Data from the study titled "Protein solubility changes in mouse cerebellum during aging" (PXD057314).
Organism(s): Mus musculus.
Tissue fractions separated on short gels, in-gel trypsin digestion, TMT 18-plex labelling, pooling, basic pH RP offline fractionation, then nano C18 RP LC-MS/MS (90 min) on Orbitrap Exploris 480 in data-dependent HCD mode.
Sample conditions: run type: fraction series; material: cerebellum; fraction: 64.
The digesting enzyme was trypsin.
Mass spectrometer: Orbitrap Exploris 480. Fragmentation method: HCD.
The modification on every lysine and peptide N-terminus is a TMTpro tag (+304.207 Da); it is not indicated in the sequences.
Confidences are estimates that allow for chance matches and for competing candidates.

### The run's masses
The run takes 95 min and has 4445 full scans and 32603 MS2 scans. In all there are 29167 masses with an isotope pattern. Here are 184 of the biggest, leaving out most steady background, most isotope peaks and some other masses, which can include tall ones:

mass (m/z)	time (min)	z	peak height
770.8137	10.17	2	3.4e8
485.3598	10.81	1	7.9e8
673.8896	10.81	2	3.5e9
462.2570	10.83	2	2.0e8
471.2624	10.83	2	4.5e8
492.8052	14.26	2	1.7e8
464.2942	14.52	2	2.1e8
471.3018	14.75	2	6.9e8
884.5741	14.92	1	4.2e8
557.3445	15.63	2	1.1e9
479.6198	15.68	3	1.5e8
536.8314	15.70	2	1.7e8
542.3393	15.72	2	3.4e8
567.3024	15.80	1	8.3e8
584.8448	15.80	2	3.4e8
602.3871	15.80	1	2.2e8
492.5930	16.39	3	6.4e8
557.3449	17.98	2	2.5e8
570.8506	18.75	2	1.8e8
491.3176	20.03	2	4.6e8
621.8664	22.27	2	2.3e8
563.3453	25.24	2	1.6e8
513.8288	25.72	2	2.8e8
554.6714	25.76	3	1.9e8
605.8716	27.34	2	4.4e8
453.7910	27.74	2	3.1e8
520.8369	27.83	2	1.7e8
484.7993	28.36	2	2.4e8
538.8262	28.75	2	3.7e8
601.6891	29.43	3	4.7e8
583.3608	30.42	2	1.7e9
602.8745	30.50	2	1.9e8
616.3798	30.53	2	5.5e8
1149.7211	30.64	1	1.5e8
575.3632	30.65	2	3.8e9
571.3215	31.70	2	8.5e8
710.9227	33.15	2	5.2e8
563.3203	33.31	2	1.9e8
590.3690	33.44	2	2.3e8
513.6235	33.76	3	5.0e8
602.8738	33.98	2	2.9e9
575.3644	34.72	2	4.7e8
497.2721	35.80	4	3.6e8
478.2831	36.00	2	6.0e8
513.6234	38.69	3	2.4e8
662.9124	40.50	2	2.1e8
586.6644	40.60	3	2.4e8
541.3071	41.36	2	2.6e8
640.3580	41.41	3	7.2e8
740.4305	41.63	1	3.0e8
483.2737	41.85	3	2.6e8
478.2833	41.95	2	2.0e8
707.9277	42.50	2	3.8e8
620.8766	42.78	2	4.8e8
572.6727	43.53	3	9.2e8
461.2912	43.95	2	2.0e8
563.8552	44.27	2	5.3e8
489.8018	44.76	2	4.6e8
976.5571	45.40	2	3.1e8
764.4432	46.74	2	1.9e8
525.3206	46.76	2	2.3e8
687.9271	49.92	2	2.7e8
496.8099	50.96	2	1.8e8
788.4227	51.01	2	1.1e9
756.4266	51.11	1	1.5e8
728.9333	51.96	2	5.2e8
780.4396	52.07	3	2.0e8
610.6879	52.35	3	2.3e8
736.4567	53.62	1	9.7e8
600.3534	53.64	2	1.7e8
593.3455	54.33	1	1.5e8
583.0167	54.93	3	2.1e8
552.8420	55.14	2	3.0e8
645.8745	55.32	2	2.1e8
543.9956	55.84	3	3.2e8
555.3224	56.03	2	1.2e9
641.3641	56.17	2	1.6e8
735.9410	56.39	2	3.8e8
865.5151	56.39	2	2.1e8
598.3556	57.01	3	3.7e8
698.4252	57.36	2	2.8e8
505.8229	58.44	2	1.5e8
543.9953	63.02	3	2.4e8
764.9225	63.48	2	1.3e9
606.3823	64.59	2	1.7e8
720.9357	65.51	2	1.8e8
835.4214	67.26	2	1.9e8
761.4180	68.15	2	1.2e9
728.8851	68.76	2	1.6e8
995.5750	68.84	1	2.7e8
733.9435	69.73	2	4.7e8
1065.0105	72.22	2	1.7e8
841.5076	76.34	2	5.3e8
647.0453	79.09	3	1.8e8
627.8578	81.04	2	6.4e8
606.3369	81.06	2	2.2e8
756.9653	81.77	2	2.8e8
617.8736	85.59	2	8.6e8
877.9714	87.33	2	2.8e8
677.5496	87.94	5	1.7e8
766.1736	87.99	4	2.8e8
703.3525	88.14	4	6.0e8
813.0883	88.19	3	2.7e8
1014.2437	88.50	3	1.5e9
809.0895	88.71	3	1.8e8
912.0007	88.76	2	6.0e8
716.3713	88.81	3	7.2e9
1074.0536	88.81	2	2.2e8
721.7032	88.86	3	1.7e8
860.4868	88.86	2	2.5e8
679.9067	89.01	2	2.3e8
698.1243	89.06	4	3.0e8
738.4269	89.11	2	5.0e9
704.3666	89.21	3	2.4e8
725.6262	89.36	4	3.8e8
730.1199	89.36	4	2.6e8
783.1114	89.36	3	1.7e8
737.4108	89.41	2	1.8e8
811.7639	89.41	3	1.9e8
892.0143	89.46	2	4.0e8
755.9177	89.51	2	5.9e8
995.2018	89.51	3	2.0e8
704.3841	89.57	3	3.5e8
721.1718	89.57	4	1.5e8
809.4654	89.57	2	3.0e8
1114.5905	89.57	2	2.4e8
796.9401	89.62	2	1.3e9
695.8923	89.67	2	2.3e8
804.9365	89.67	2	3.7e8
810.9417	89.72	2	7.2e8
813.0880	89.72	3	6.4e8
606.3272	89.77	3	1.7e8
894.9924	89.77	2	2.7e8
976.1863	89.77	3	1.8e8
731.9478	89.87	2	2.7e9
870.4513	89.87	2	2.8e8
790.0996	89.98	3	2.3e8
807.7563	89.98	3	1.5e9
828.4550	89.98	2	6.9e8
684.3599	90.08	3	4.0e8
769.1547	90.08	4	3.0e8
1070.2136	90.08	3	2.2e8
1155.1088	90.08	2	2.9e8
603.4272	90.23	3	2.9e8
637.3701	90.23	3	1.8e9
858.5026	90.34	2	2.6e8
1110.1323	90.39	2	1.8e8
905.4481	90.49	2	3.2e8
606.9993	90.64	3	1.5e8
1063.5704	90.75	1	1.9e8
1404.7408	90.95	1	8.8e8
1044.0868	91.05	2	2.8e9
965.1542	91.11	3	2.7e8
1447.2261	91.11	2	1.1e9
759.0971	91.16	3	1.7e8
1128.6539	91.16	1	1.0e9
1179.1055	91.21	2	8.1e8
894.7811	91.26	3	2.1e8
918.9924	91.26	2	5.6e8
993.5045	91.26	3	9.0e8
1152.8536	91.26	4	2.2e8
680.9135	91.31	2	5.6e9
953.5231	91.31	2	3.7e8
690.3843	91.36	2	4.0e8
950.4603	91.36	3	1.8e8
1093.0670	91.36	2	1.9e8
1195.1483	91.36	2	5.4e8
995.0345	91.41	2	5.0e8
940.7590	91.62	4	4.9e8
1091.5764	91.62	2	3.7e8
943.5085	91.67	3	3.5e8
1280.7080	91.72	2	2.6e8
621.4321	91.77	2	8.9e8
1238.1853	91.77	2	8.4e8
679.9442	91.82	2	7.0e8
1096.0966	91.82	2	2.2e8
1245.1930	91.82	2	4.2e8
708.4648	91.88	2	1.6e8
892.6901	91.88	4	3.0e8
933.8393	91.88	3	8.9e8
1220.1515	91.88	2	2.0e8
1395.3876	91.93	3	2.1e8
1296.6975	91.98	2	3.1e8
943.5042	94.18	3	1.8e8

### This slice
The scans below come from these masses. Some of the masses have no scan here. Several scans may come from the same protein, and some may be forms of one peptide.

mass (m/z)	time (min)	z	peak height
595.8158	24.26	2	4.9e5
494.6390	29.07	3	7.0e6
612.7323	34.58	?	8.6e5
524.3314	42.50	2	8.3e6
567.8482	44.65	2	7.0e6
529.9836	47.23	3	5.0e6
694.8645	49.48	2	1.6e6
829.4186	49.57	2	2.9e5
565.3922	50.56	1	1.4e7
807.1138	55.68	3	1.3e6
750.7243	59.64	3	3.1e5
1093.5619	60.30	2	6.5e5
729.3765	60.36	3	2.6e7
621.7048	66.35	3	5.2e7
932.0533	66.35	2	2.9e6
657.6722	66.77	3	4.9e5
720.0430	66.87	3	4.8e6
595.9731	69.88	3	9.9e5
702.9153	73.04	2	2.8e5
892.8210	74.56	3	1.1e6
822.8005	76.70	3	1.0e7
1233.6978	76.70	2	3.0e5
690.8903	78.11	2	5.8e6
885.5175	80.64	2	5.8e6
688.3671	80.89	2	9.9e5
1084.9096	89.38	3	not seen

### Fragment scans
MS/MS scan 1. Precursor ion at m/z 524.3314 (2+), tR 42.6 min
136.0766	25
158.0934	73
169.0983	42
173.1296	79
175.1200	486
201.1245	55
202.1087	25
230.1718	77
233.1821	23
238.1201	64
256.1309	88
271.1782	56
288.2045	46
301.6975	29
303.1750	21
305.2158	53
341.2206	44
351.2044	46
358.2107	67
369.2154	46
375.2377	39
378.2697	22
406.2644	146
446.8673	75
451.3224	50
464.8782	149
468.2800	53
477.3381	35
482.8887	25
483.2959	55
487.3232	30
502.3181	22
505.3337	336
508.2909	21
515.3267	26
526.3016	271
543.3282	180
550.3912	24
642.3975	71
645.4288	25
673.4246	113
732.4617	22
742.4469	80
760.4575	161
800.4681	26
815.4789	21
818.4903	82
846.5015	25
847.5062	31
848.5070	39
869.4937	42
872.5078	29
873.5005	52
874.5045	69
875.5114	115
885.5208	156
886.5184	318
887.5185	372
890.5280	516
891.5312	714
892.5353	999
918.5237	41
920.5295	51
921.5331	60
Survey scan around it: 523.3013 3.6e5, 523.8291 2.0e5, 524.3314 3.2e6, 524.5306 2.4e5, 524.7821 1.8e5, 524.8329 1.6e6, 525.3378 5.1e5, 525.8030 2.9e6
Possible peptides:
#1 TVPASIR | fairly confident
From: Glycine dehydrogenase (decarboxylating), mitochondrial (Gldc, Q91W43)
Fragment ions:
y1-NH3+ 158.0934
y1+ 175.1200
PAS-H2O internal 238.1201
PAS internal 256.1309
y2-NH3+ 271.1782
y2+ 288.2045
whole tag 305.2158
y3-NH3+ 358.2107
PASI internal 369.2154
y3+ 375.2377
a1+ 378.2697
b1+ 406.2644
a2+ 477.3381
b2-H2O+ 487.3232
b2+ 505.3337
precursor-H2O++ 515.3267
y5-NH3+ 526.3016
y5+ 543.3282
y6+ 642.3975
a4+ 645.4288
b4+ 673.4246
a5+ 732.4617
b5-H2O+ 742.4469
b5+ 760.4575

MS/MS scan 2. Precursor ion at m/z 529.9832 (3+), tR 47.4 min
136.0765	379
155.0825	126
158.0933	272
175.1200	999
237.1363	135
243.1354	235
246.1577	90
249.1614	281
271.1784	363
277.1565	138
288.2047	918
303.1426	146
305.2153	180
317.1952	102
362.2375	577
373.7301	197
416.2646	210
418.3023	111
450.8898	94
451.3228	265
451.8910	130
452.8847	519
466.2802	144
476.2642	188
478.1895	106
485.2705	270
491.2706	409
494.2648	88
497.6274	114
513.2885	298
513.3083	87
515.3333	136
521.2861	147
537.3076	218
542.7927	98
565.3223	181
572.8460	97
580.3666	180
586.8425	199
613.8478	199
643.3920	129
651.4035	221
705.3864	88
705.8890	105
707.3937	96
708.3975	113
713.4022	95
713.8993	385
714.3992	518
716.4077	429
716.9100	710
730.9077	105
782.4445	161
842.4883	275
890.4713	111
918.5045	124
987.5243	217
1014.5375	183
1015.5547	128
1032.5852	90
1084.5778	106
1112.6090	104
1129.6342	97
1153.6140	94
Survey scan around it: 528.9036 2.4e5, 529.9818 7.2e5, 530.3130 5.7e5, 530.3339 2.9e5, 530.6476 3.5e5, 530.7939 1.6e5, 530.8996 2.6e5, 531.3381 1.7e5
Possible peptides:
#1 LRGDAQQVVAAR | confident
From: Kinase (Itpkb, B2RXC2)
Fragment ions:
y1-NH3+ 158.0933
y1+ 175.1200
y2+ 246.1577
whole tag 305.2153
y3+ 317.1952
b4++ 373.7301
y4+ 416.2646
b1+ 418.3023
y5+ 515.3333
b7++ 537.3076
b8++ 586.8425
y6+ 643.3920
y8+ 842.4883
y10+ 1014.5375
y11-NH3+ 1153.6140

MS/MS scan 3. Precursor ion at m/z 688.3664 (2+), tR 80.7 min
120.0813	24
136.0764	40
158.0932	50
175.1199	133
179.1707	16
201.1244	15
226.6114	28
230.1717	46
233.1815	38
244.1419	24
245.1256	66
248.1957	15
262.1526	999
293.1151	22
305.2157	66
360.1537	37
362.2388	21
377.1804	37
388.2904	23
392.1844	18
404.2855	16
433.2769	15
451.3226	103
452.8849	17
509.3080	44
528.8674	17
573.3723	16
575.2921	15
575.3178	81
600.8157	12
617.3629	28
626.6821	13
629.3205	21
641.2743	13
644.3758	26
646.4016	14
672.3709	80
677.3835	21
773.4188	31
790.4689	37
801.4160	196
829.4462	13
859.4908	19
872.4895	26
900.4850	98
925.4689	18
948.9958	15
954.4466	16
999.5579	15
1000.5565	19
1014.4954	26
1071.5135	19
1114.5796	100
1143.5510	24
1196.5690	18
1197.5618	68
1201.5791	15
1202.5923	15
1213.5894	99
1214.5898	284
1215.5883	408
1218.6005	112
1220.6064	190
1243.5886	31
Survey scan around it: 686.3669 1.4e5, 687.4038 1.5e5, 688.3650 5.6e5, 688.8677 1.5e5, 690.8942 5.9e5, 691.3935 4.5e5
Possible peptides:
#1 GFYEVVDSR | confident
From: E3 ubiquitin-protein ligase HECW1 (Hecw1, Q8K4P8)
Fragment ions:
imm(F) 120.0813
imm(Y) 136.0764
y1-NH3+ 158.0932
y1+ 175.1199
y2-H2O+ 244.1419
y2-NH3+ 245.1256
y2+ 262.1526
YE internal 293.1151
whole tag 305.2157
y3-NH3+ 360.1537
b1+ 362.2388
y3+ 377.1804
YEV internal 392.1844
b2+ 509.3080
y5+ 575.3178
a3+ 644.3758
b3+ 672.3709
a4+ 773.4188
b4+ 801.4160
a5+ 872.4895
b5+ 900.4850
b6+ 999.5579
y8+ 1014.4954
b7+ 1114.5796

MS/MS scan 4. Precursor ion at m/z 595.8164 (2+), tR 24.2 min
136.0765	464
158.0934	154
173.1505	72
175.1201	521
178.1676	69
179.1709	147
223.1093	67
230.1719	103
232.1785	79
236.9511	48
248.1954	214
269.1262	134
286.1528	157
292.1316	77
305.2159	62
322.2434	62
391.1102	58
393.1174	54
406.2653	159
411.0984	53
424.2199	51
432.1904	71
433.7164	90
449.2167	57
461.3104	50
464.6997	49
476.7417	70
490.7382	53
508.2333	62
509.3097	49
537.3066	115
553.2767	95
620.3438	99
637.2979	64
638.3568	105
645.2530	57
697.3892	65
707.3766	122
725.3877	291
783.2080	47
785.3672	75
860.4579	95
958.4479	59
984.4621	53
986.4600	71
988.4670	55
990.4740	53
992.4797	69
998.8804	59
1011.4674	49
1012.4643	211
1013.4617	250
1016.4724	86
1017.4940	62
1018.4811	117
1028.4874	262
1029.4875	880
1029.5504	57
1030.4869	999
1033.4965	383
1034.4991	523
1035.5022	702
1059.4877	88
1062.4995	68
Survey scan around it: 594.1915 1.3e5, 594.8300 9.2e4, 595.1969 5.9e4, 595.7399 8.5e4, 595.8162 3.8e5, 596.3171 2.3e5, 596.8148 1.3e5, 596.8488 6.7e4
Possible peptides:
#1 TMTSYQR | fairly confident
From: Synaptopodin-2 (Synpo2, Q91YE8)
Fragment ions:
imm(Y) 136.0765
y1-NH3+ 158.0934
y1+ 175.1201
y2-NH3+ 286.1528
whole tag 305.2159
b1+ 406.2653
y3-NH3+ 449.2167
a2+ 509.3097
b2+ 537.3066
y4+ 553.2767
b3-H2O+ 620.3438
y5-NH3+ 637.2979
b3+ 638.3568
a4+ 697.3892
b4-H2O+ 707.3766
b4+ 725.3877
y6+ 785.3672

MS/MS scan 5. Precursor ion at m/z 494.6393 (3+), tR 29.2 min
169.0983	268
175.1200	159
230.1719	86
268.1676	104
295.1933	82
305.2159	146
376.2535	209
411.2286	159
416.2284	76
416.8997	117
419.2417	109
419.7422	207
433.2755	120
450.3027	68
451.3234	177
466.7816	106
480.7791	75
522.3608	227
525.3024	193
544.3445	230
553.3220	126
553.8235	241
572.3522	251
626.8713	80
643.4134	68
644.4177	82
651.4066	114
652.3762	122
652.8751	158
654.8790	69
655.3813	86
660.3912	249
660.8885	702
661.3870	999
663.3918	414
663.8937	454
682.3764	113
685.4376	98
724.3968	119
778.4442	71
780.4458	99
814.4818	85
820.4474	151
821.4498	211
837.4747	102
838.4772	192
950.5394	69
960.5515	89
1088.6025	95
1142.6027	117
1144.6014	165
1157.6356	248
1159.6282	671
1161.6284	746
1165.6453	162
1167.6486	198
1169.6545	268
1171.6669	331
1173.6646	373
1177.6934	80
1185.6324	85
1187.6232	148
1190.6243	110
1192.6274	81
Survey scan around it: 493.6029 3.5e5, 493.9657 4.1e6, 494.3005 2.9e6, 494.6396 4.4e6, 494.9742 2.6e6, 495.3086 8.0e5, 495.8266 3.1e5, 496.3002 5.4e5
Possible peptides:
#1 QRLEEAK | fairly confident
From: Protein bassoon (Bsn, O88737)
Fragment ions:
b2++ 295.1933
whole tag 305.2159
b1+ 433.2755
y1+ 451.3234
b5++ 480.7791
y2+ 522.3608
b2-NH3+ 572.3522
y3+ 651.4066
b3-NH3+ 685.4376
y4+ 780.4458
b4-NH3+ 814.4818
b5+ 960.5515
Likely co-fragmented peptide: APAVPPARPGSR, charge 3, m/z 493.97; its peaks: y1+ 175.1200, y4+ 416.2284, b3+ 544.3445, b4+ 643.4134, y8+ 837.4747

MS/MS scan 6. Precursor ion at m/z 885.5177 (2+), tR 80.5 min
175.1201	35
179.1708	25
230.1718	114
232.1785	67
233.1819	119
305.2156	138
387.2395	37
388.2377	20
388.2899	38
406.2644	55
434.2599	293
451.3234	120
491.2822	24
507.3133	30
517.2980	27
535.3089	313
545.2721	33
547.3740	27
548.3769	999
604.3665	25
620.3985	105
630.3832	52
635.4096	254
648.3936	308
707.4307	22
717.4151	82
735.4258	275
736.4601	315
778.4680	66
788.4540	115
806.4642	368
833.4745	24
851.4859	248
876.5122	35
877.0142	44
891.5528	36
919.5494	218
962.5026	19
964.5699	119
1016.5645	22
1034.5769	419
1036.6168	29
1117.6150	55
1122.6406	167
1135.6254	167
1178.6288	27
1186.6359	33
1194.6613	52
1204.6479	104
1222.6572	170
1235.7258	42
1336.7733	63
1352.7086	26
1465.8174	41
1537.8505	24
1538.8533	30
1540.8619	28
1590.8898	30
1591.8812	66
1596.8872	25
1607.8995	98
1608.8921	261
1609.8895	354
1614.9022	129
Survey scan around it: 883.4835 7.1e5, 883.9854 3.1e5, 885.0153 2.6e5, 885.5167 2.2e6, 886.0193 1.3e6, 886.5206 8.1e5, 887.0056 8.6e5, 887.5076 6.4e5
Possible peptides:
#1 ETISAIDTSPK | confident
From: Protein shisa-6 (Shisa6, Q3UH99)
Fragment ions:
whole tag 305.2156
a1+ 406.2644
b1+ 434.2599
y1+ 451.3234
a2+ 507.3133
b2-H2O+ 517.2980
b2+ 535.3089
y2+ 548.3769
a3+ 620.3985
b3-H2O+ 630.3832
y3+ 635.4096
b3+ 648.3936
a4+ 707.4307
b4-H2O+ 717.4151
b4+ 735.4258
y4+ 736.4601
a5+ 778.4680
b5-H2O+ 788.4540
b5+ 806.4642
y5-H2O+ 833.4745
y5+ 851.4859
precursor-H2O++ 876.5122
precursor-H2O++ 13C 877.0142
a6+ 891.5528
b6+ 919.5494
y6+ 964.5699
b7-H2O+ 1016.5645
b7+ 1034.5769
b8-H2O+ 1117.6150
y8+ 1122.6406
b8+ 1135.6254
a9+ 1194.6613
b9-H2O+ 1204.6479
b9+ 1222.6572
y9+ 1235.7258
y10+ 1336.7733

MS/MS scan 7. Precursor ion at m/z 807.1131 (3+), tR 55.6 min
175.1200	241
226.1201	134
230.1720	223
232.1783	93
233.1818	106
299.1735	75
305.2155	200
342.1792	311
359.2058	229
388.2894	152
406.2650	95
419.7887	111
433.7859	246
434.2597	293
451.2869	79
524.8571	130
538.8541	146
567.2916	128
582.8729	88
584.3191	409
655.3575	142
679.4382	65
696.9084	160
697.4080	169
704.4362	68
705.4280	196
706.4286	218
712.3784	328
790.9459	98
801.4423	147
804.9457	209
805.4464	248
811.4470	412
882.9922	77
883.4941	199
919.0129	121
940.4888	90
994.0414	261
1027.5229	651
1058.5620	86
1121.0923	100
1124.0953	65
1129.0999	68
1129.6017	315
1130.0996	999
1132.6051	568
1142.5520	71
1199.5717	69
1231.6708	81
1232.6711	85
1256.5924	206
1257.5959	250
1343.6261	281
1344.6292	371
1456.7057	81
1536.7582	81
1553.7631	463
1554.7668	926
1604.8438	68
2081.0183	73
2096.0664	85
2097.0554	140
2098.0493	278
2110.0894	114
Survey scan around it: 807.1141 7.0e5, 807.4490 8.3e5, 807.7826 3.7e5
Possible peptides:
#1 EKPLSGGDSEVGAPQPSR | confident
From: Protein bassoon (Bsn, O88737)
Fragment ions:
y1+ 175.1200
PQ internal 226.1201
whole tag 305.2155
y3-NH3+ 342.1792
y3+ 359.2058
a1+ 406.2650
b2++ 433.7859
b1+ 434.2597
b4++ 538.8541
y5-NH3+ 567.2916
y5+ 584.3191
y6+ 655.3575
b8++ 696.9084
b8++ 13C 697.4080
y7+ 712.3784
precursor-NH3+++ 801.4423
b10++ 804.9457
b10++ 13C 805.4464
y8+ 811.4470
b12++ 882.9922
y9+ 940.4888
y10+ 1027.5229
y11+ 1142.5520
y12+ 1199.5717
y13+ 1256.5924
y13+ 13C 1257.5959
y14+ 1343.6261
y14+ 13C 1344.6292
y15+ 1456.7057
y16+ 1553.7631

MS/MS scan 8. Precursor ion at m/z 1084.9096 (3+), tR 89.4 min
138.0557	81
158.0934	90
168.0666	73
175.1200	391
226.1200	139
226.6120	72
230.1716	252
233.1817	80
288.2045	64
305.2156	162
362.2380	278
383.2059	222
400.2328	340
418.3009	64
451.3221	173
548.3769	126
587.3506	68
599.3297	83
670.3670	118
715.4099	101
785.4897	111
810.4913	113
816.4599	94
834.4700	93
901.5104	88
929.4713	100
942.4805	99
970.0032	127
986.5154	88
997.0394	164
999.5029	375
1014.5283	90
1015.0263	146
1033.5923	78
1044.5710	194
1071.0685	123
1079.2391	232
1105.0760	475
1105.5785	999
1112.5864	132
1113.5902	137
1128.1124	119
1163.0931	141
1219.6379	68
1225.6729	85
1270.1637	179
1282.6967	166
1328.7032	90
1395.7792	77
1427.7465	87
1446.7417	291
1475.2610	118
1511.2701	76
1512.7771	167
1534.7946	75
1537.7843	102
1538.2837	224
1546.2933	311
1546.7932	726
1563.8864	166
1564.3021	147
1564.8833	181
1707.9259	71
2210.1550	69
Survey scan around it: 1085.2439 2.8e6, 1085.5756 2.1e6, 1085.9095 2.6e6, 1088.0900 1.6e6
Possible peptides:
#1 GPQQTLDSEREGSPALGLLGGSQAAQPGAR | confident
From: Kinase (Itpkb, B2RXC2)
Fragment ions:
y1-NH3+ 158.0934
y1+ 175.1200
PQ internal 226.1200
whole tag 305.2156
b1+ 362.2380
y4-NH3+ 383.2059
y4+ 400.2328
b3+ 587.3506
y6+ 599.3297
y7+ 670.3670
b4+ 715.4099
b5+ 816.4599
b15++ 929.4713
y10+ 942.4805
y21++ 997.0394
y11+ 999.5029
b17++ 1014.5283
b17++ 13C 1015.0263
b7+ 1044.5710
b18++ 1071.0685
precursor-NH3+++ 1079.2391
y23++ 1105.0760
y23++ 13C 1105.5785
y12+ 1112.5864
b8-H2O+ 1113.5902
b22-NH3++ 1219.6379
y13+ 1225.6729
y14+ 1282.6967
y15+ 1395.7792
y19+ 1707.9259

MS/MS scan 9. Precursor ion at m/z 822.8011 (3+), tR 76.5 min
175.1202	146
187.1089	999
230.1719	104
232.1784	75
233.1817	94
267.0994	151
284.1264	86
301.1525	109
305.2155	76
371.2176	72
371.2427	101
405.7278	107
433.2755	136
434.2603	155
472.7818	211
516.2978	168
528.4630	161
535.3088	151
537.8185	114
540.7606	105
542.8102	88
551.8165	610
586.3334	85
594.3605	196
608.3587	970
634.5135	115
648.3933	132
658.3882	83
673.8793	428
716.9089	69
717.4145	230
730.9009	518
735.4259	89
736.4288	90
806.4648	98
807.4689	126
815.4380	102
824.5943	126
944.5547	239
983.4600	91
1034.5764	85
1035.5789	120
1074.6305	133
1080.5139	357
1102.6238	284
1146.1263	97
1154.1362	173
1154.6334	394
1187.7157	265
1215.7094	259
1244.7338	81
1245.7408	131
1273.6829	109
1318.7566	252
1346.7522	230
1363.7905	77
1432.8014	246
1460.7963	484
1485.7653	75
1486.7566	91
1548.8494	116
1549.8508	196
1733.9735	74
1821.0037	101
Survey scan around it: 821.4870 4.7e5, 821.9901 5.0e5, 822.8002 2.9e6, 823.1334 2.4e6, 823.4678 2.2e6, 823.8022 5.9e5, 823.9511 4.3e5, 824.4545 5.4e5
Compared with scan 6, the neutral mass is about 696.36 Da heavier. The peaks in common include that scan's b1+, b2+, b3+, b4+, b5+ and b7+. Moved by the same mass: scan 6's y2+ to 1244.7338 (y8+ here).
Possible peptides:
#1 ETISAIDTSPKENTPVR | fairly confident
From: Protein shisa-6 (Shisa6, Q3UH99)
Fragment ions:
y1+ 175.1202
whole tag 305.2155
y3+ 371.2427
b1+ 434.2603
b2+ 535.3088
y5+ 586.3334
b3+ 648.3933
y10++ 716.9089
b4-H2O+ 717.4145
b4+ 735.4259
b5+ 806.4648
b7+ 1034.5764
y8+ 1244.7338

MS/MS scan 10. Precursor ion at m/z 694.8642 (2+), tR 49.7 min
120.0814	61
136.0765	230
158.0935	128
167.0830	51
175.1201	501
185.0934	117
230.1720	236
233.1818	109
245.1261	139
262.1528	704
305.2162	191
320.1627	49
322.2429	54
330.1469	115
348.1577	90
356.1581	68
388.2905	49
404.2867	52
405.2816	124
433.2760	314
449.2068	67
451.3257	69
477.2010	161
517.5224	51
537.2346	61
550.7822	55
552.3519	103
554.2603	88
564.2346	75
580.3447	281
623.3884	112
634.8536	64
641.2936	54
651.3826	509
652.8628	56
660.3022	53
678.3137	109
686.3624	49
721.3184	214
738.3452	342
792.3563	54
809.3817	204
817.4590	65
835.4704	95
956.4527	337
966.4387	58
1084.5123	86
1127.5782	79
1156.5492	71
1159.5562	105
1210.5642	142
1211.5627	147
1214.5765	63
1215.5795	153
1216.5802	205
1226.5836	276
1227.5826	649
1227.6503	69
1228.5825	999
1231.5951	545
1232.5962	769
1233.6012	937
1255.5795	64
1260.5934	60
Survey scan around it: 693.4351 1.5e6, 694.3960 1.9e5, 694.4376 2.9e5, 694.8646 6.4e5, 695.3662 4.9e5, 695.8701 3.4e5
Possible peptides:
#1 QFAPSYESR | confident
From: SLIT and NTRK-like protein 2 (Slitrk2, Q810C0)
Fragment ions:
imm(F) 120.0814
imm(Y) 136.0765
y1-NH3+ 158.0935
y1+ 175.1201
y2-NH3+ 245.1261
y2+ 262.1528
whole tag 305.2162
PSY-H2O internal 330.1469
PSY internal 348.1577
a1+ 405.2816
b1+ 433.2760
PSYE internal 477.2010
y4-NH3+ 537.2346
a2+ 552.3519
y4+ 554.2603
PSYES internal 564.2346
b2+ 580.3447
a3+ 623.3884
y5+ 641.2936
b3+ 651.3826
y6-NH3+ 721.3184
y6+ 738.3452
y7-NH3+ 792.3563
y7+ 809.3817
b5-H2O+ 817.4590
b5+ 835.4704
y8+ 956.4527
b7+ 1127.5782

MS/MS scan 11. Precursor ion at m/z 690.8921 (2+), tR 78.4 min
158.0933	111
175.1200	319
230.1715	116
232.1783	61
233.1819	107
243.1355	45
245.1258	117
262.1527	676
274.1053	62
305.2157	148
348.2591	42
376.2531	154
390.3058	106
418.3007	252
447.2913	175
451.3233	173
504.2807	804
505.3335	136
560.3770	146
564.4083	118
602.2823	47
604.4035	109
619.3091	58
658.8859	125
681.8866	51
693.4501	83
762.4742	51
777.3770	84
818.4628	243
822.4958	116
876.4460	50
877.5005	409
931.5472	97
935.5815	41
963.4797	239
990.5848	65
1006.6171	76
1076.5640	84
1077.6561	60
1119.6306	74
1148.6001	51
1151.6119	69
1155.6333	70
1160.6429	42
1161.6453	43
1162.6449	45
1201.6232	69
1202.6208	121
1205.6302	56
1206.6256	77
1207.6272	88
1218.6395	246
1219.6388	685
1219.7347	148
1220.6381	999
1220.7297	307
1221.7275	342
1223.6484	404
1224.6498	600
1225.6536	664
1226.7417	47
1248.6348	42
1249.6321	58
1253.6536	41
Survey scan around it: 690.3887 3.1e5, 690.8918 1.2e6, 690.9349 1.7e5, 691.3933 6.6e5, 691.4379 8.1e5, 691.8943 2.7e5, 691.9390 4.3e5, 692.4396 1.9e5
Possible peptides:
#1 LSVSADLESR | confident
From: ATP-binding cassette sub-family F member 3 (Abcf3, Q8K268)
Fragment ions:
y1-NH3+ 158.0933
y1+ 175.1200
y2-NH3+ 245.1258
y2+ 262.1527
SAD internal 274.1053
whole tag 305.2157
a1+ 390.3058
b1+ 418.3007
y4+ 504.2807
b2+ 505.3335
y5-NH3+ 602.2823
b3+ 604.4035
y5+ 619.3091
precursor-H2O++ 681.8866
b5+ 762.4742
y7+ 777.3770
y8+ 876.4460
b6+ 877.5005
y9+ 963.4797
b7+ 990.5848
b8+ 1119.6306

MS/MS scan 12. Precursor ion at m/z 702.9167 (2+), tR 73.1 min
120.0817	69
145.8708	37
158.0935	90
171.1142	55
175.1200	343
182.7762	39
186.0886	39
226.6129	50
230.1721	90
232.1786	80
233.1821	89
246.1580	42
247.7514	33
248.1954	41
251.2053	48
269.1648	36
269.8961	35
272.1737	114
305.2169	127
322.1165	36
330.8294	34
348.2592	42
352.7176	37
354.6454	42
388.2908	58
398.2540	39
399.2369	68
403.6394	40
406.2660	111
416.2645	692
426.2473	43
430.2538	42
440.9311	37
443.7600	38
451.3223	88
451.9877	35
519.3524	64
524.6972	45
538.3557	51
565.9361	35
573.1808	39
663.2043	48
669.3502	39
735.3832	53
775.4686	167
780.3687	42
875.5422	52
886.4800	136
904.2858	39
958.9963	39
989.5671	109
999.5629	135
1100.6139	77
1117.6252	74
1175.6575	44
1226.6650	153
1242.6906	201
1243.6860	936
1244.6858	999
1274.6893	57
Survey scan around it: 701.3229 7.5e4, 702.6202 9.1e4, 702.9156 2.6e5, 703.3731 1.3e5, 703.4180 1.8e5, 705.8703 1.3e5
Possible peptides:
#1 TIGQAVDQIR | confident
From: Tektin-4 (Tekt4, Q149S1)
Fragment ions:
y1-NH3+ 158.0935
y1+ 175.1200
whole tag 305.2169
y3-H2O+ 398.2540
y3-NH3+ 399.2369
b1+ 406.2660
y3+ 416.2645
b2+ 519.3524
b5+ 775.4686
y8+ 886.4800
b7+ 989.5671
y9+ 999.5629
b8+ 1117.6252

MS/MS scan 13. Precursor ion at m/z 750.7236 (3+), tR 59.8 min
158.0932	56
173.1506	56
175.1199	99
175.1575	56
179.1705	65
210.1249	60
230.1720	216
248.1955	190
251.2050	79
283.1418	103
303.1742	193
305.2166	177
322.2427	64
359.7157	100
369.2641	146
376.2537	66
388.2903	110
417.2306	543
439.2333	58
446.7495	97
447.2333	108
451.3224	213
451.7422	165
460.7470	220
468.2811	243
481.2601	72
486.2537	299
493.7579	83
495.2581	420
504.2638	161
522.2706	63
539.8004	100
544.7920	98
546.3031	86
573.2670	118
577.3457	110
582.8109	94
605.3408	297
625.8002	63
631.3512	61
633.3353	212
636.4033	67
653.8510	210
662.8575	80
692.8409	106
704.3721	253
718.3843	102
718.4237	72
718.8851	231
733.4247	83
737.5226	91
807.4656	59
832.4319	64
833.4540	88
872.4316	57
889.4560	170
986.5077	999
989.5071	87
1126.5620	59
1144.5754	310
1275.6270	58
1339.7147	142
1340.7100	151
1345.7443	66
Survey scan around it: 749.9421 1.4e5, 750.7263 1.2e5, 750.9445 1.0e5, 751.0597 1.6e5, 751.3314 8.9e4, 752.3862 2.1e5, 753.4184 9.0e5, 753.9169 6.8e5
Possible peptides:
#1 YHLDSSVGTPGQASVAGGSR | confident
From: Rho GTPase-activating protein SYDE1 (Syde1, G3X960)
Fragment ions:
y1-NH3+ 158.0932
y1+ 175.1199
PGQ internal 283.1418
b2++ 303.1742
whole tag 305.2166
b3++ 359.7157
b4++ 417.2306
y5+ 447.2333
b5-H2O++ 451.7422
b5++ 460.7470
b1+ 468.2811
y11++ 493.7579
b6-H2O++ 495.2581
b6++ 504.2638
b7-H2O++ 544.7920
y6+ 546.3031
a2+ 577.3457
b2+ 605.3408
y7+ 633.3353
y8+ 704.3721
b3+ 718.4237
y9+ 832.4319
b4+ 833.4540
y10-NH3+ 872.4316
y10+ 889.4560
y11+ 986.5077
b6-H2O+ 989.5071
y13-H2O+ 1126.5620
y13+ 1144.5754

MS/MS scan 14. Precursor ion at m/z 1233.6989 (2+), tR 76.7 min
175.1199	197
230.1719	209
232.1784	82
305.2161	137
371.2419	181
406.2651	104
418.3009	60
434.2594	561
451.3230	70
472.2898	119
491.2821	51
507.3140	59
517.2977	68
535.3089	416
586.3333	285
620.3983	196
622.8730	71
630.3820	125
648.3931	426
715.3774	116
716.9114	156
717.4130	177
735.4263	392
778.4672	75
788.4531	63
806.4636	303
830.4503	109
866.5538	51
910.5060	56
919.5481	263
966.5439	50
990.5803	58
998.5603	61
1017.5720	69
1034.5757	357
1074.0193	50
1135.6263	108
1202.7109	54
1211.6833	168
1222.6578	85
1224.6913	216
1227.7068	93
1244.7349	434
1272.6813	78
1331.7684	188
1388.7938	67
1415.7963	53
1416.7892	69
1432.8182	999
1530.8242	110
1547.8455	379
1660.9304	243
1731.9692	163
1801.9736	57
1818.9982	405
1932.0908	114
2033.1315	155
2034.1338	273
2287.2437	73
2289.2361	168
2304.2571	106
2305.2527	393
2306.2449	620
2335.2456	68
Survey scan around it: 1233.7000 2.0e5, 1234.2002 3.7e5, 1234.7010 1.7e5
Same neutral mass as scan 9, at another charge and at about the same time. Recurring here: that scan's b4+, b5+, b7+, y1+, y3+, y5+, y8+ and y10++.
Possible peptides:
#1 ETISAIDTSPKENTPVR | confident
From: Protein shisa-6 (Shisa6, Q3UH99)
Fragment ions:
y1+ 175.1199
whole tag 305.2161
y3+ 371.2419
a1+ 406.2651
b1+ 434.2594
y4+ 472.2898
a2+ 507.3140
b2-H2O+ 517.2977
b2+ 535.3089
y5+ 586.3333
a3+ 620.3983
y8++ 622.8730
b3-H2O+ 630.3820
b3+ 648.3931
y6+ 715.3774
y10++ 716.9114
b4-H2O+ 717.4130
b4+ 735.4263
a5+ 778.4672
b5-H2O+ 788.4531
b5+ 806.4636
b6+ 919.5481
y15++ 966.5439
b7+ 1034.5757
b8+ 1135.6263
b9+ 1222.6578
precursor-H2O++ 1224.6913
y8-NH3+ 1227.7068
y8+ 1244.7349
y9+ 1331.7684
y10-NH3+ 1415.7963
y10-NH3+ 13C 1416.7892
y10+ 1432.8182
y11-NH3+ 1530.8242
y11+ 1547.8455
y12+ 1660.9304
y13+ 1731.9692
y14-NH3+ 1801.9736
y14+ 1818.9982
y15+ 1932.0908
y16+ 2033.1315
y16+ 13C 2034.1338

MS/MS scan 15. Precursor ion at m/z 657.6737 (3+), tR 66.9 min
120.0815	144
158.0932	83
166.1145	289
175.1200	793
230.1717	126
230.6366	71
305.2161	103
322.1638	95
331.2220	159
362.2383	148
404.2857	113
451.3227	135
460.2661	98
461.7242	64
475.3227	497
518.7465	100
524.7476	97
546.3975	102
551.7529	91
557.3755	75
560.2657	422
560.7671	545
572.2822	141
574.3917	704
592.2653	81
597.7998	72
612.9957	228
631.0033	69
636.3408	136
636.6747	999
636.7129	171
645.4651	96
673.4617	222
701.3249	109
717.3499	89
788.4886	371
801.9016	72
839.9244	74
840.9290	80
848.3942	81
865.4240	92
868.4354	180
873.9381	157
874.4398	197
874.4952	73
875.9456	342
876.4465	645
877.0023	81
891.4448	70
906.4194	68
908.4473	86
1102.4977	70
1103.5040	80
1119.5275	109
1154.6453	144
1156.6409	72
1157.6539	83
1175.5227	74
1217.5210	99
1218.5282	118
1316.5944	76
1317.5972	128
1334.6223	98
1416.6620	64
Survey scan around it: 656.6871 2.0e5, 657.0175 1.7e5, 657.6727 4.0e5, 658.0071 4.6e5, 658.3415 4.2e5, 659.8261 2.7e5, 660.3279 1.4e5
Possible peptides:
#1 GLVVDM(ox)NGFEEERR | confident
From: Alanine--tRNA ligase, cytoplasmic (Aars1, Q8BGQ7)
Fragment ions:
imm(F) 120.0815
y1-NH3+ 158.0932
y2++ 166.1145
y1+ 175.1200
y3++ 230.6366
whole tag 305.2161
y2+ 331.2220
b1+ 362.2383
y3+ 460.2661
y7++ 461.7242
b2+ 475.3227
y8++ 518.7465
a3+ 546.3975
y9-CH4SO++ 560.2657
y9-CH4SO++ 13C 560.7671
y4-NH3+ 572.2822
b3+ 574.3917
y9++ 592.2653
precursor-CH4SO+++ 636.3408
a4+ 645.4651
b4+ 673.4617
y5-NH3+ 701.3249
b5+ 788.4886
y6-NH3+ 848.3942
y6+ 865.4240
y9-CH4SO+ 1119.5275

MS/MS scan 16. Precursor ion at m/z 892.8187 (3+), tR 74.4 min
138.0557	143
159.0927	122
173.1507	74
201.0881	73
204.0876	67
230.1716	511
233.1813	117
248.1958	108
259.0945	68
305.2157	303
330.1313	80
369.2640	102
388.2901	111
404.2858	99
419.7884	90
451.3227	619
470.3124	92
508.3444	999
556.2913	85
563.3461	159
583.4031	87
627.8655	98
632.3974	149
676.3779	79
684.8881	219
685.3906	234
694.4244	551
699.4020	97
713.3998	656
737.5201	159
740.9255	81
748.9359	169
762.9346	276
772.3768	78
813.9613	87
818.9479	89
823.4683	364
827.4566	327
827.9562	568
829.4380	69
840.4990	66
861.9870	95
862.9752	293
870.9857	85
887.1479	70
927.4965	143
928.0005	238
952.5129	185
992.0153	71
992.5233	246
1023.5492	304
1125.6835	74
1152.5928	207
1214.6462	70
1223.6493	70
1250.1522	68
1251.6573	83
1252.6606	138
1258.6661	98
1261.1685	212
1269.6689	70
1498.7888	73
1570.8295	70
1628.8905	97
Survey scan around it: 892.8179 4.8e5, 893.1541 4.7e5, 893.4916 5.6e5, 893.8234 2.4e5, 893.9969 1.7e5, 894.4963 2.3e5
Possible peptides:
#1 KTTGEENGVEAEEWGK | confident
From: Dynamin-1-like protein (Dnm1l, Q8K1M6)
Fragment ions:
imm(W) 159.0927
EA internal 201.0881
EE internal 259.0945
whole tag 305.2157
EAE internal 330.1313
b1++ 369.2640
b2++ 419.7884
y1+ 451.3227
b3++ 470.3124
y2+ 508.3444
b5++ 563.3461
b6++ 627.8655
b7-NH3++ 676.3779
b7++ 684.8881
b7++ 13C 685.3906
y3+ 694.4244
b8++ 713.3998
b1+ 737.5201
b9++ 762.9346
b10-NH3++ 818.9479
y4+ 823.4683
b10++ 827.4566
b10++ 13C 827.9562
b11++ 862.9752
precursor-NH3+++ 887.1479
b12++ 927.4965
b12++ 13C 928.0005
y5+ 952.5129
b13++ 992.0153
y6+ 1023.5492
b5+ 1125.6835
y7+ 1152.5928
y8+ 1251.6573

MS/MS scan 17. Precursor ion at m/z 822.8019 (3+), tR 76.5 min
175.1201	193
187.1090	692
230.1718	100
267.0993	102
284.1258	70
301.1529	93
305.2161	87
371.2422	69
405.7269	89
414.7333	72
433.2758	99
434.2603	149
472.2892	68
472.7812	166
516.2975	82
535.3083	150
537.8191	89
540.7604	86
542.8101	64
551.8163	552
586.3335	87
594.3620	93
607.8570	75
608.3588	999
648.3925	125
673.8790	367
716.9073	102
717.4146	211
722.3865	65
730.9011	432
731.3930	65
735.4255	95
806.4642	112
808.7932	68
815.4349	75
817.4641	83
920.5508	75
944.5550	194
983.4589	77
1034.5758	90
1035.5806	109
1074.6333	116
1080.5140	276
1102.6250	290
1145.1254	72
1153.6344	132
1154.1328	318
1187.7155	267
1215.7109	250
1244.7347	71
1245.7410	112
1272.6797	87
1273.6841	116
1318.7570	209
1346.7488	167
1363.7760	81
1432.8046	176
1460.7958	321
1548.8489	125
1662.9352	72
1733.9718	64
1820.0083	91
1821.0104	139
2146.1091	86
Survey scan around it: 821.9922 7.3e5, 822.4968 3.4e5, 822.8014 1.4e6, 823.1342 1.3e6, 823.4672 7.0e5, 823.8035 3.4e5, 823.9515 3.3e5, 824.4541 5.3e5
Same neutral mass as scan 14, at another charge and at about the same time. Recurring here: scan 14's b7+, y1+, y3+, y4+, y5+, y8+, y10+ and y10++.
Possible peptides:
#1 ETISAIDTSPKENTPVR | confident
From: Protein shisa-6 (Shisa6, Q3UH99)
Fragment ions:
y1+ 175.1201
whole tag 305.2161
y3+ 371.2422
b1+ 434.2603
y4+ 472.2892
b2+ 535.3083
y5+ 586.3335
b3+ 648.3925
y10++ 716.9073
b4-H2O+ 717.4146
b4+ 735.4255
b5+ 806.4642
b7+ 1034.5758
b7+ 13C 1035.5806
y8+ 1244.7347
y10+ 1432.8046

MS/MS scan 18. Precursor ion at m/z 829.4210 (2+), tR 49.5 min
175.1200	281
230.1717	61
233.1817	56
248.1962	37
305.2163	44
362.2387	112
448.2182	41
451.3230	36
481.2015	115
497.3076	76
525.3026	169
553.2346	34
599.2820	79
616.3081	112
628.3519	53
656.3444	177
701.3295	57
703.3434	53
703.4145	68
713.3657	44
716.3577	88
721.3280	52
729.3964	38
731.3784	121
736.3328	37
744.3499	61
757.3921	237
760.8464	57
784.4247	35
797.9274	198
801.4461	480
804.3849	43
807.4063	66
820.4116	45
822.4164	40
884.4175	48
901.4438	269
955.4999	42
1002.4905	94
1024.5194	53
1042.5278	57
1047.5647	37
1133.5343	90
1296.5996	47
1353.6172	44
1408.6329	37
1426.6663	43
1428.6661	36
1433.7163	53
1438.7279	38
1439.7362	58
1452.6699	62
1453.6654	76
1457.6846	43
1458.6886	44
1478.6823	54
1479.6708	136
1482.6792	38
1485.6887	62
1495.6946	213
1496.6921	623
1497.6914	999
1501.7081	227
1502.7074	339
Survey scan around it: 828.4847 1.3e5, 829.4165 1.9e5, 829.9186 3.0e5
Possible peptides:
#1 GYMTPTSPAGSER | confident
From: Protein bassoon (Bsn, O88737)
Fragment ions:
y1+ 175.1200
whole tag 305.2163
b1+ 362.2387
y4+ 448.2182
a2+ 497.3076
b2+ 525.3026
y6-NH3+ 599.2820
y6+ 616.3081
a3+ 628.3519
b3+ 656.3444
y7+ 703.3434
a4+ 729.3964
b4+ 757.3921
y8+ 804.3849
precursor-H2O++ 820.4116
y9-NH3+ 884.4175
y9+ 901.4438
b6+ 955.4999
y10+ 1002.4905
b7-H2O+ 1024.5194
b7+ 1042.5278
y11+ 1133.5343
y12+ 1296.5996

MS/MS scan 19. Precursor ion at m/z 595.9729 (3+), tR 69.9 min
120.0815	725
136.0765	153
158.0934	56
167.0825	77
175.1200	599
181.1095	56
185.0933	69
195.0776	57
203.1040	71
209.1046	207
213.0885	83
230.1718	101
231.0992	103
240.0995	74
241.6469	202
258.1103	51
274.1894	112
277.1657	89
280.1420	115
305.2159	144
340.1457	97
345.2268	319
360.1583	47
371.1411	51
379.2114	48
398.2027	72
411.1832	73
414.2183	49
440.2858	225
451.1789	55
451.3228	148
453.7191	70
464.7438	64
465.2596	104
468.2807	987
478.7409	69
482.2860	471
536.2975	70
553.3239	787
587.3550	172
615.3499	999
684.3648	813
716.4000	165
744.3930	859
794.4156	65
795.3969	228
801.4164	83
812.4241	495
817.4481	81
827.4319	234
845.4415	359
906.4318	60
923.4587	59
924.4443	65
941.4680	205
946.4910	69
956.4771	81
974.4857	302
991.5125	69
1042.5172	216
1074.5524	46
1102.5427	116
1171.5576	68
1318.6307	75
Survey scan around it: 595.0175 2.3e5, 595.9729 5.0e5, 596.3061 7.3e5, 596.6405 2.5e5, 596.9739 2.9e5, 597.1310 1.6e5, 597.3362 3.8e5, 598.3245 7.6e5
Possible peptides:
#1 YFETEQMAHAVR | confident
From: F-BAR and double SH3 domains protein 2 (Fchsd2, Q3USJ8)
Fragment ions:
imm(F) 120.0815
imm(Y) 136.0765
y1-NH3+ 158.0934
y1+ 175.1200
AH-CO internal 181.1095
ET-CO internal 203.1040
AH internal 209.1046
ET-H2O internal 213.0885
ET internal 231.0992
EQ-H2O internal 240.0995
y4++ 241.6469
EQ internal 258.1103
y2+ 274.1894
y5++ 277.1657
AHA internal 280.1420
whole tag 305.2159
MAH internal 340.1457
y3+ 345.2268
AHAV internal 379.2114
y7-NH3++ 398.2027
MAHA internal 411.1832
a1+ 440.2858
y4-NH3+ 465.2596
b1+ 468.2807
y4+ 482.2860
y5-NH3+ 536.2975
y5+ 553.3239
a2+ 587.3550
b2+ 615.3499
y6+ 684.3648
a3+ 716.4000
b3+ 744.3930
y7-NH3+ 795.3969
y7+ 812.4241
a4+ 817.4481
b4-H2O+ 827.4319
b4+ 845.4415
y8-H2O+ 923.4587
y8-NH3+ 924.4443
y8+ 941.4680
a5+ 946.4910
b5-H2O+ 956.4771
b5+ 974.4857
y9+ 1042.5172
a6+ 1074.5524
b6+ 1102.5427
y10+ 1171.5576
y11+ 1318.6307

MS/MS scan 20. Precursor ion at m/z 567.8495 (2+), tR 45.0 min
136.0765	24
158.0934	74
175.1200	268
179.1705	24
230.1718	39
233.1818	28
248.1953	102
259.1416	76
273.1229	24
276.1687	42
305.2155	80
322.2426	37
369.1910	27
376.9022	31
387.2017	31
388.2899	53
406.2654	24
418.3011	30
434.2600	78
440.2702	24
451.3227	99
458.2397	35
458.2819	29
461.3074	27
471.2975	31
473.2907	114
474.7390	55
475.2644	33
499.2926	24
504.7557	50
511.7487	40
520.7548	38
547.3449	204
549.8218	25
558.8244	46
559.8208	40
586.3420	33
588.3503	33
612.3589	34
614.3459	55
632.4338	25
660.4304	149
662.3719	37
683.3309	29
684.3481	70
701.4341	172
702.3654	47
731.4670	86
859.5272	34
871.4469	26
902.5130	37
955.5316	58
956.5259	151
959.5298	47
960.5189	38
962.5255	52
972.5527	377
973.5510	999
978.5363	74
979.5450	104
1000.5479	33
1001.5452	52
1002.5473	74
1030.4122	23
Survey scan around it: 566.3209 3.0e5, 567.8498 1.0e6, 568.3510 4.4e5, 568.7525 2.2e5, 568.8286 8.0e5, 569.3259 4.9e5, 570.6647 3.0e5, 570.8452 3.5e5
Possible peptides:
#1 ELIAQTR | tentative
#2 EILAQTR | tentative
From: Laminin subunit alpha-4 (Lama4, P97927)
Fragment ions for the first candidate:
y1-NH3+ 158.0934
y1+ 175.1200
y2-NH3+ 259.1416
y2+ 276.1687
whole tag 305.2155
y3-NH3+ 387.2017
a1+ 406.2654
b1+ 434.2600
y4-NH3+ 458.2397
y4+ 475.2644
b2+ 547.3449
y5+ 588.3503
a3+ 632.4338
b3+ 660.4304
y6+ 701.4341
b4+ 731.4670
b5+ 859.5272

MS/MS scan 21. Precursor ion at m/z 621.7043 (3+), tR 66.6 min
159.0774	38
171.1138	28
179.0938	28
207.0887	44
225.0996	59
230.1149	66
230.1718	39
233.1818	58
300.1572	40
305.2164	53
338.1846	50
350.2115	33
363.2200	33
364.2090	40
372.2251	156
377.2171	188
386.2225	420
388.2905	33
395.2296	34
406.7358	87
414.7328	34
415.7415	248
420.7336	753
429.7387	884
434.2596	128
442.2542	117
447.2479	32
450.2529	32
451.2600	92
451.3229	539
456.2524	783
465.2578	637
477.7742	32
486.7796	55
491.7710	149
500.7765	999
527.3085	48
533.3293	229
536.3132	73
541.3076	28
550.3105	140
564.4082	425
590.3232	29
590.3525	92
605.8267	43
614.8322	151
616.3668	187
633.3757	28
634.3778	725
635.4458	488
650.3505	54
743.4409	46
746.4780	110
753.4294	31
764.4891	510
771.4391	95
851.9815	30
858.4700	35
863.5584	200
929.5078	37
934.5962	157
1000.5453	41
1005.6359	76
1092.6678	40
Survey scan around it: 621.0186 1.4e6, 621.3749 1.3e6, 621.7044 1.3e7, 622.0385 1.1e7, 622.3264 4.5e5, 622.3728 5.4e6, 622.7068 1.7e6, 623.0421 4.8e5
Possible peptides:
#1 EVTHSAAVEALK | confident
From: Disks large homolog 4 (Dlg4, Q62108)
Fragment ions:
SA internal 159.0774
AV internal 171.1138
HS-H2O internal 207.0887
HS internal 225.0996
SAA internal 230.1149
AVE internal 300.1572
whole tag 305.2164
VTH internal 338.1846
b4-H2O++ 377.2171
b4++ 386.2225
b5-H2O++ 420.7336
b5++ 429.7387
b1+ 434.2596
y1+ 451.3229
b6-H2O++ 456.2524
b6++ 465.2578
b7-H2O++ 491.7710
b7++ 500.7765
b2+ 533.3293
b8-H2O++ 541.3076
b8++ 550.3105
y2+ 564.4082
b9-H2O++ 605.8267
b9++ 614.8322
b3-H2O+ 616.3668
b3+ 634.3778
y3+ 635.4458
b10++ 650.3505
a4+ 743.4409
y4-H2O+ 746.4780
b4-H2O+ 753.4294
y4+ 764.4891
b4+ 771.4391
b5+ 858.4700
y5+ 863.5584
b6+ 929.5078
y6+ 934.5962
b7+ 1000.5453
y7+ 1005.6359
y8+ 1092.6678

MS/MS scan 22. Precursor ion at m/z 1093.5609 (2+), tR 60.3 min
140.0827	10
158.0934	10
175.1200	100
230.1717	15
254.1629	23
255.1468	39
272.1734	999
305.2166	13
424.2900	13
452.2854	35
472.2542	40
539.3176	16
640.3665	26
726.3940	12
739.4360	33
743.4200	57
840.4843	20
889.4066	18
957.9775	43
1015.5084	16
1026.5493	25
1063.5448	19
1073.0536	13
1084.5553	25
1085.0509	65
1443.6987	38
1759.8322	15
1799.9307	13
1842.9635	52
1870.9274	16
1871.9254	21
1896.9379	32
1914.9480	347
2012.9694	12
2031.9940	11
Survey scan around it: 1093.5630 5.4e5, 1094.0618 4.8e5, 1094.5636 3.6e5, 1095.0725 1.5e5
Possible peptides:
#1 FSTVTGESGSADTVRDPR | confident
From: Catalase (Cat, P24270)
Fragment ions:
y1-NH3+ 158.0934
y1+ 175.1200
y2-H2O+ 254.1629
y2-NH3+ 255.1468
y2+ 272.1734
whole tag 305.2166
a1+ 424.2900
b1+ 452.2854
DTVR internal 472.2542
b2+ 539.3176
b3+ 640.3665
y6-NH3+ 726.3940
b4+ 739.4360
y6+ 743.4200
b5+ 840.4843
b16++ 957.9775
b7+ 1026.5493
precursor-H2O++ 1084.5553
precursor-NH3++ 1085.0509
b12+ 1443.6987
b15+ 1799.9307
b16-H2O+ 1896.9379
b16+ 1914.9480

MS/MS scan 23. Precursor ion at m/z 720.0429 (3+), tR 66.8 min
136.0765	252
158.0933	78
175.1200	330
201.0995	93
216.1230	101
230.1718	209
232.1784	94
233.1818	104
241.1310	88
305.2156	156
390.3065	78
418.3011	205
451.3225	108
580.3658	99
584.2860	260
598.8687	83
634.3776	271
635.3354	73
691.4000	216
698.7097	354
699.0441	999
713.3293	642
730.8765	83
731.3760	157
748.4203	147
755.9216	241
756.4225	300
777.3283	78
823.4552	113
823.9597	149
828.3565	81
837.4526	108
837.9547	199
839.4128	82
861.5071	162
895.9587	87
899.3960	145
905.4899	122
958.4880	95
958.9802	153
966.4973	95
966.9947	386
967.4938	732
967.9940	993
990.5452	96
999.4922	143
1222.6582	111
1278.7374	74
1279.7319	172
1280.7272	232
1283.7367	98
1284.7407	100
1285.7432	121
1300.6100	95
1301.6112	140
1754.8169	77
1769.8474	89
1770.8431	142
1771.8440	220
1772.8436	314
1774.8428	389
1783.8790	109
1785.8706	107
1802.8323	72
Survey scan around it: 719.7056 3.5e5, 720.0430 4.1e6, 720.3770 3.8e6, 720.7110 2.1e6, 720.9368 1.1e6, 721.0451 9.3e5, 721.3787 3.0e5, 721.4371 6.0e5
Possible peptides:
#1 LTDKEADEYYM(ox)R | fairly confident
From: Protein shisa-6 (Shisa6, Q3UH99)
Fragment ions:
imm(Y) 136.0765
y1-NH3+ 158.0933
y1+ 175.1200
whole tag 305.2156
a1+ 390.3065
b1+ 418.3011
y4-CH4SO+ 584.2860
b3+ 634.3776
b7++ 691.4000
precursor-CH4SO+++ 698.7097
y5-CH4SO+ 713.3293
b8++ 755.9216
b8++ 13C 756.4225
y5+ 777.3283
y6-CH4SO+ 828.3565
b9++ 837.4526
b9++ 13C 837.9547
y7-CH4SO+ 899.3960
Likely co-fragmented peptide: ESNLIEK, charge 2, m/z 720.94; its peaks: y1+ 451.3225, y2+ 580.3658, b3+ 635.3354, b4+ 748.4203, b5+ 861.5071, b6+ 990.5452

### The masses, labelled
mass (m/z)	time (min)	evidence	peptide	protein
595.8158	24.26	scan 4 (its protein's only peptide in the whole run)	TMTSYQR	Synpo2 (rests on one peptide)
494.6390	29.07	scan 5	QRLEEAK	Bsn
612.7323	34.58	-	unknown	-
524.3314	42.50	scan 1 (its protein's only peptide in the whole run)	TVPASIR	Gldc (rests on one peptide)
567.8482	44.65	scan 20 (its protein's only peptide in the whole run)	ELIAQTR (I or L uncertain)	Lama4 (rests on one peptide)
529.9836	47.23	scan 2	LRGDAQQVVAAR	Itpkb
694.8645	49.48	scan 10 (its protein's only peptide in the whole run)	QFAPSYESR	Slitrk2 (rests on one peptide)
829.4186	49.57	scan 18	GYMTPTSPAGSER	Bsn
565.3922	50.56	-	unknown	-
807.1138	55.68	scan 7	EKPLSGGDSEVGAPQPSR	Bsn
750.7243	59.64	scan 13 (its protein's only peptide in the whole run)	YHLDSSVGTPGQASVAGGSR	Syde1 (rests on one peptide)
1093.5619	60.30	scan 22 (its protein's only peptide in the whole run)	FSTVTGESGSADTVRDPR	Cat (rests on one peptide)
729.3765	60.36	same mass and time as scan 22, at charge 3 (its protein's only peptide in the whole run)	FSTVTGESGSADTVRDPR	Cat (rests on one peptide)
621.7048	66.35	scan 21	EVTHSAAVEALK	Dlg4
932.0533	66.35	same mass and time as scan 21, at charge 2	EVTHSAAVEALK	Dlg4
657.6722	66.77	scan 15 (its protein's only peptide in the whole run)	GLVVDM(ox)NGFEEERR	Aars1 (rests on one peptide)
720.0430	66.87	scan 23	LTDKEADEYYM(ox)R	Shisa6
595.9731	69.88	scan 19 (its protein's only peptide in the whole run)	YFETEQMAHAVR	Fchsd2 (rests on one peptide)
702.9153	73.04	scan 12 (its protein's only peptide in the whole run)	TIGQAVDQIR	Tekt4 (rests on one peptide)
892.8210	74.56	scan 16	KTTGEENGVEAEEWGK	Dnm1l
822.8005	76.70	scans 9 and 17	ETISAIDTSPKENTPVR	Shisa6
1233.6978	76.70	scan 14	ETISAIDTSPKENTPVR	Shisa6
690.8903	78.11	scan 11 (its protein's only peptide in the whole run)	LSVSADLESR	Abcf3 (rests on one peptide)
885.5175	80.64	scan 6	ETISAIDTSPK	Shisa6
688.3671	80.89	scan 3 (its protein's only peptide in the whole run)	GFYEVVDSR	Hecw1 (rests on one peptide)
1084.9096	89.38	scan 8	GPQQTLDSEREGSPALGLLGGSQAAQPGAR	Itpkb

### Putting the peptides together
- Scans 2 and 8: 2 peptides of Kinase (Itpkb, B2RXC2). These scans cover residues 111-122 and 427-456 of its 942 residues.
- Scans 5, 7 and 18: 3 peptides of Protein bassoon (Bsn, O88737). These scans cover residues 1024-1030, 1401-1413 and 1456-1473 of its 3942 residues.
- Scans 6, 9, 14, 17 and 23: 3 peptides of Protein shisa-6 (Shisa6, Q3UH99). These scans cover residues 239-255 and 342-353 of its 525 residues.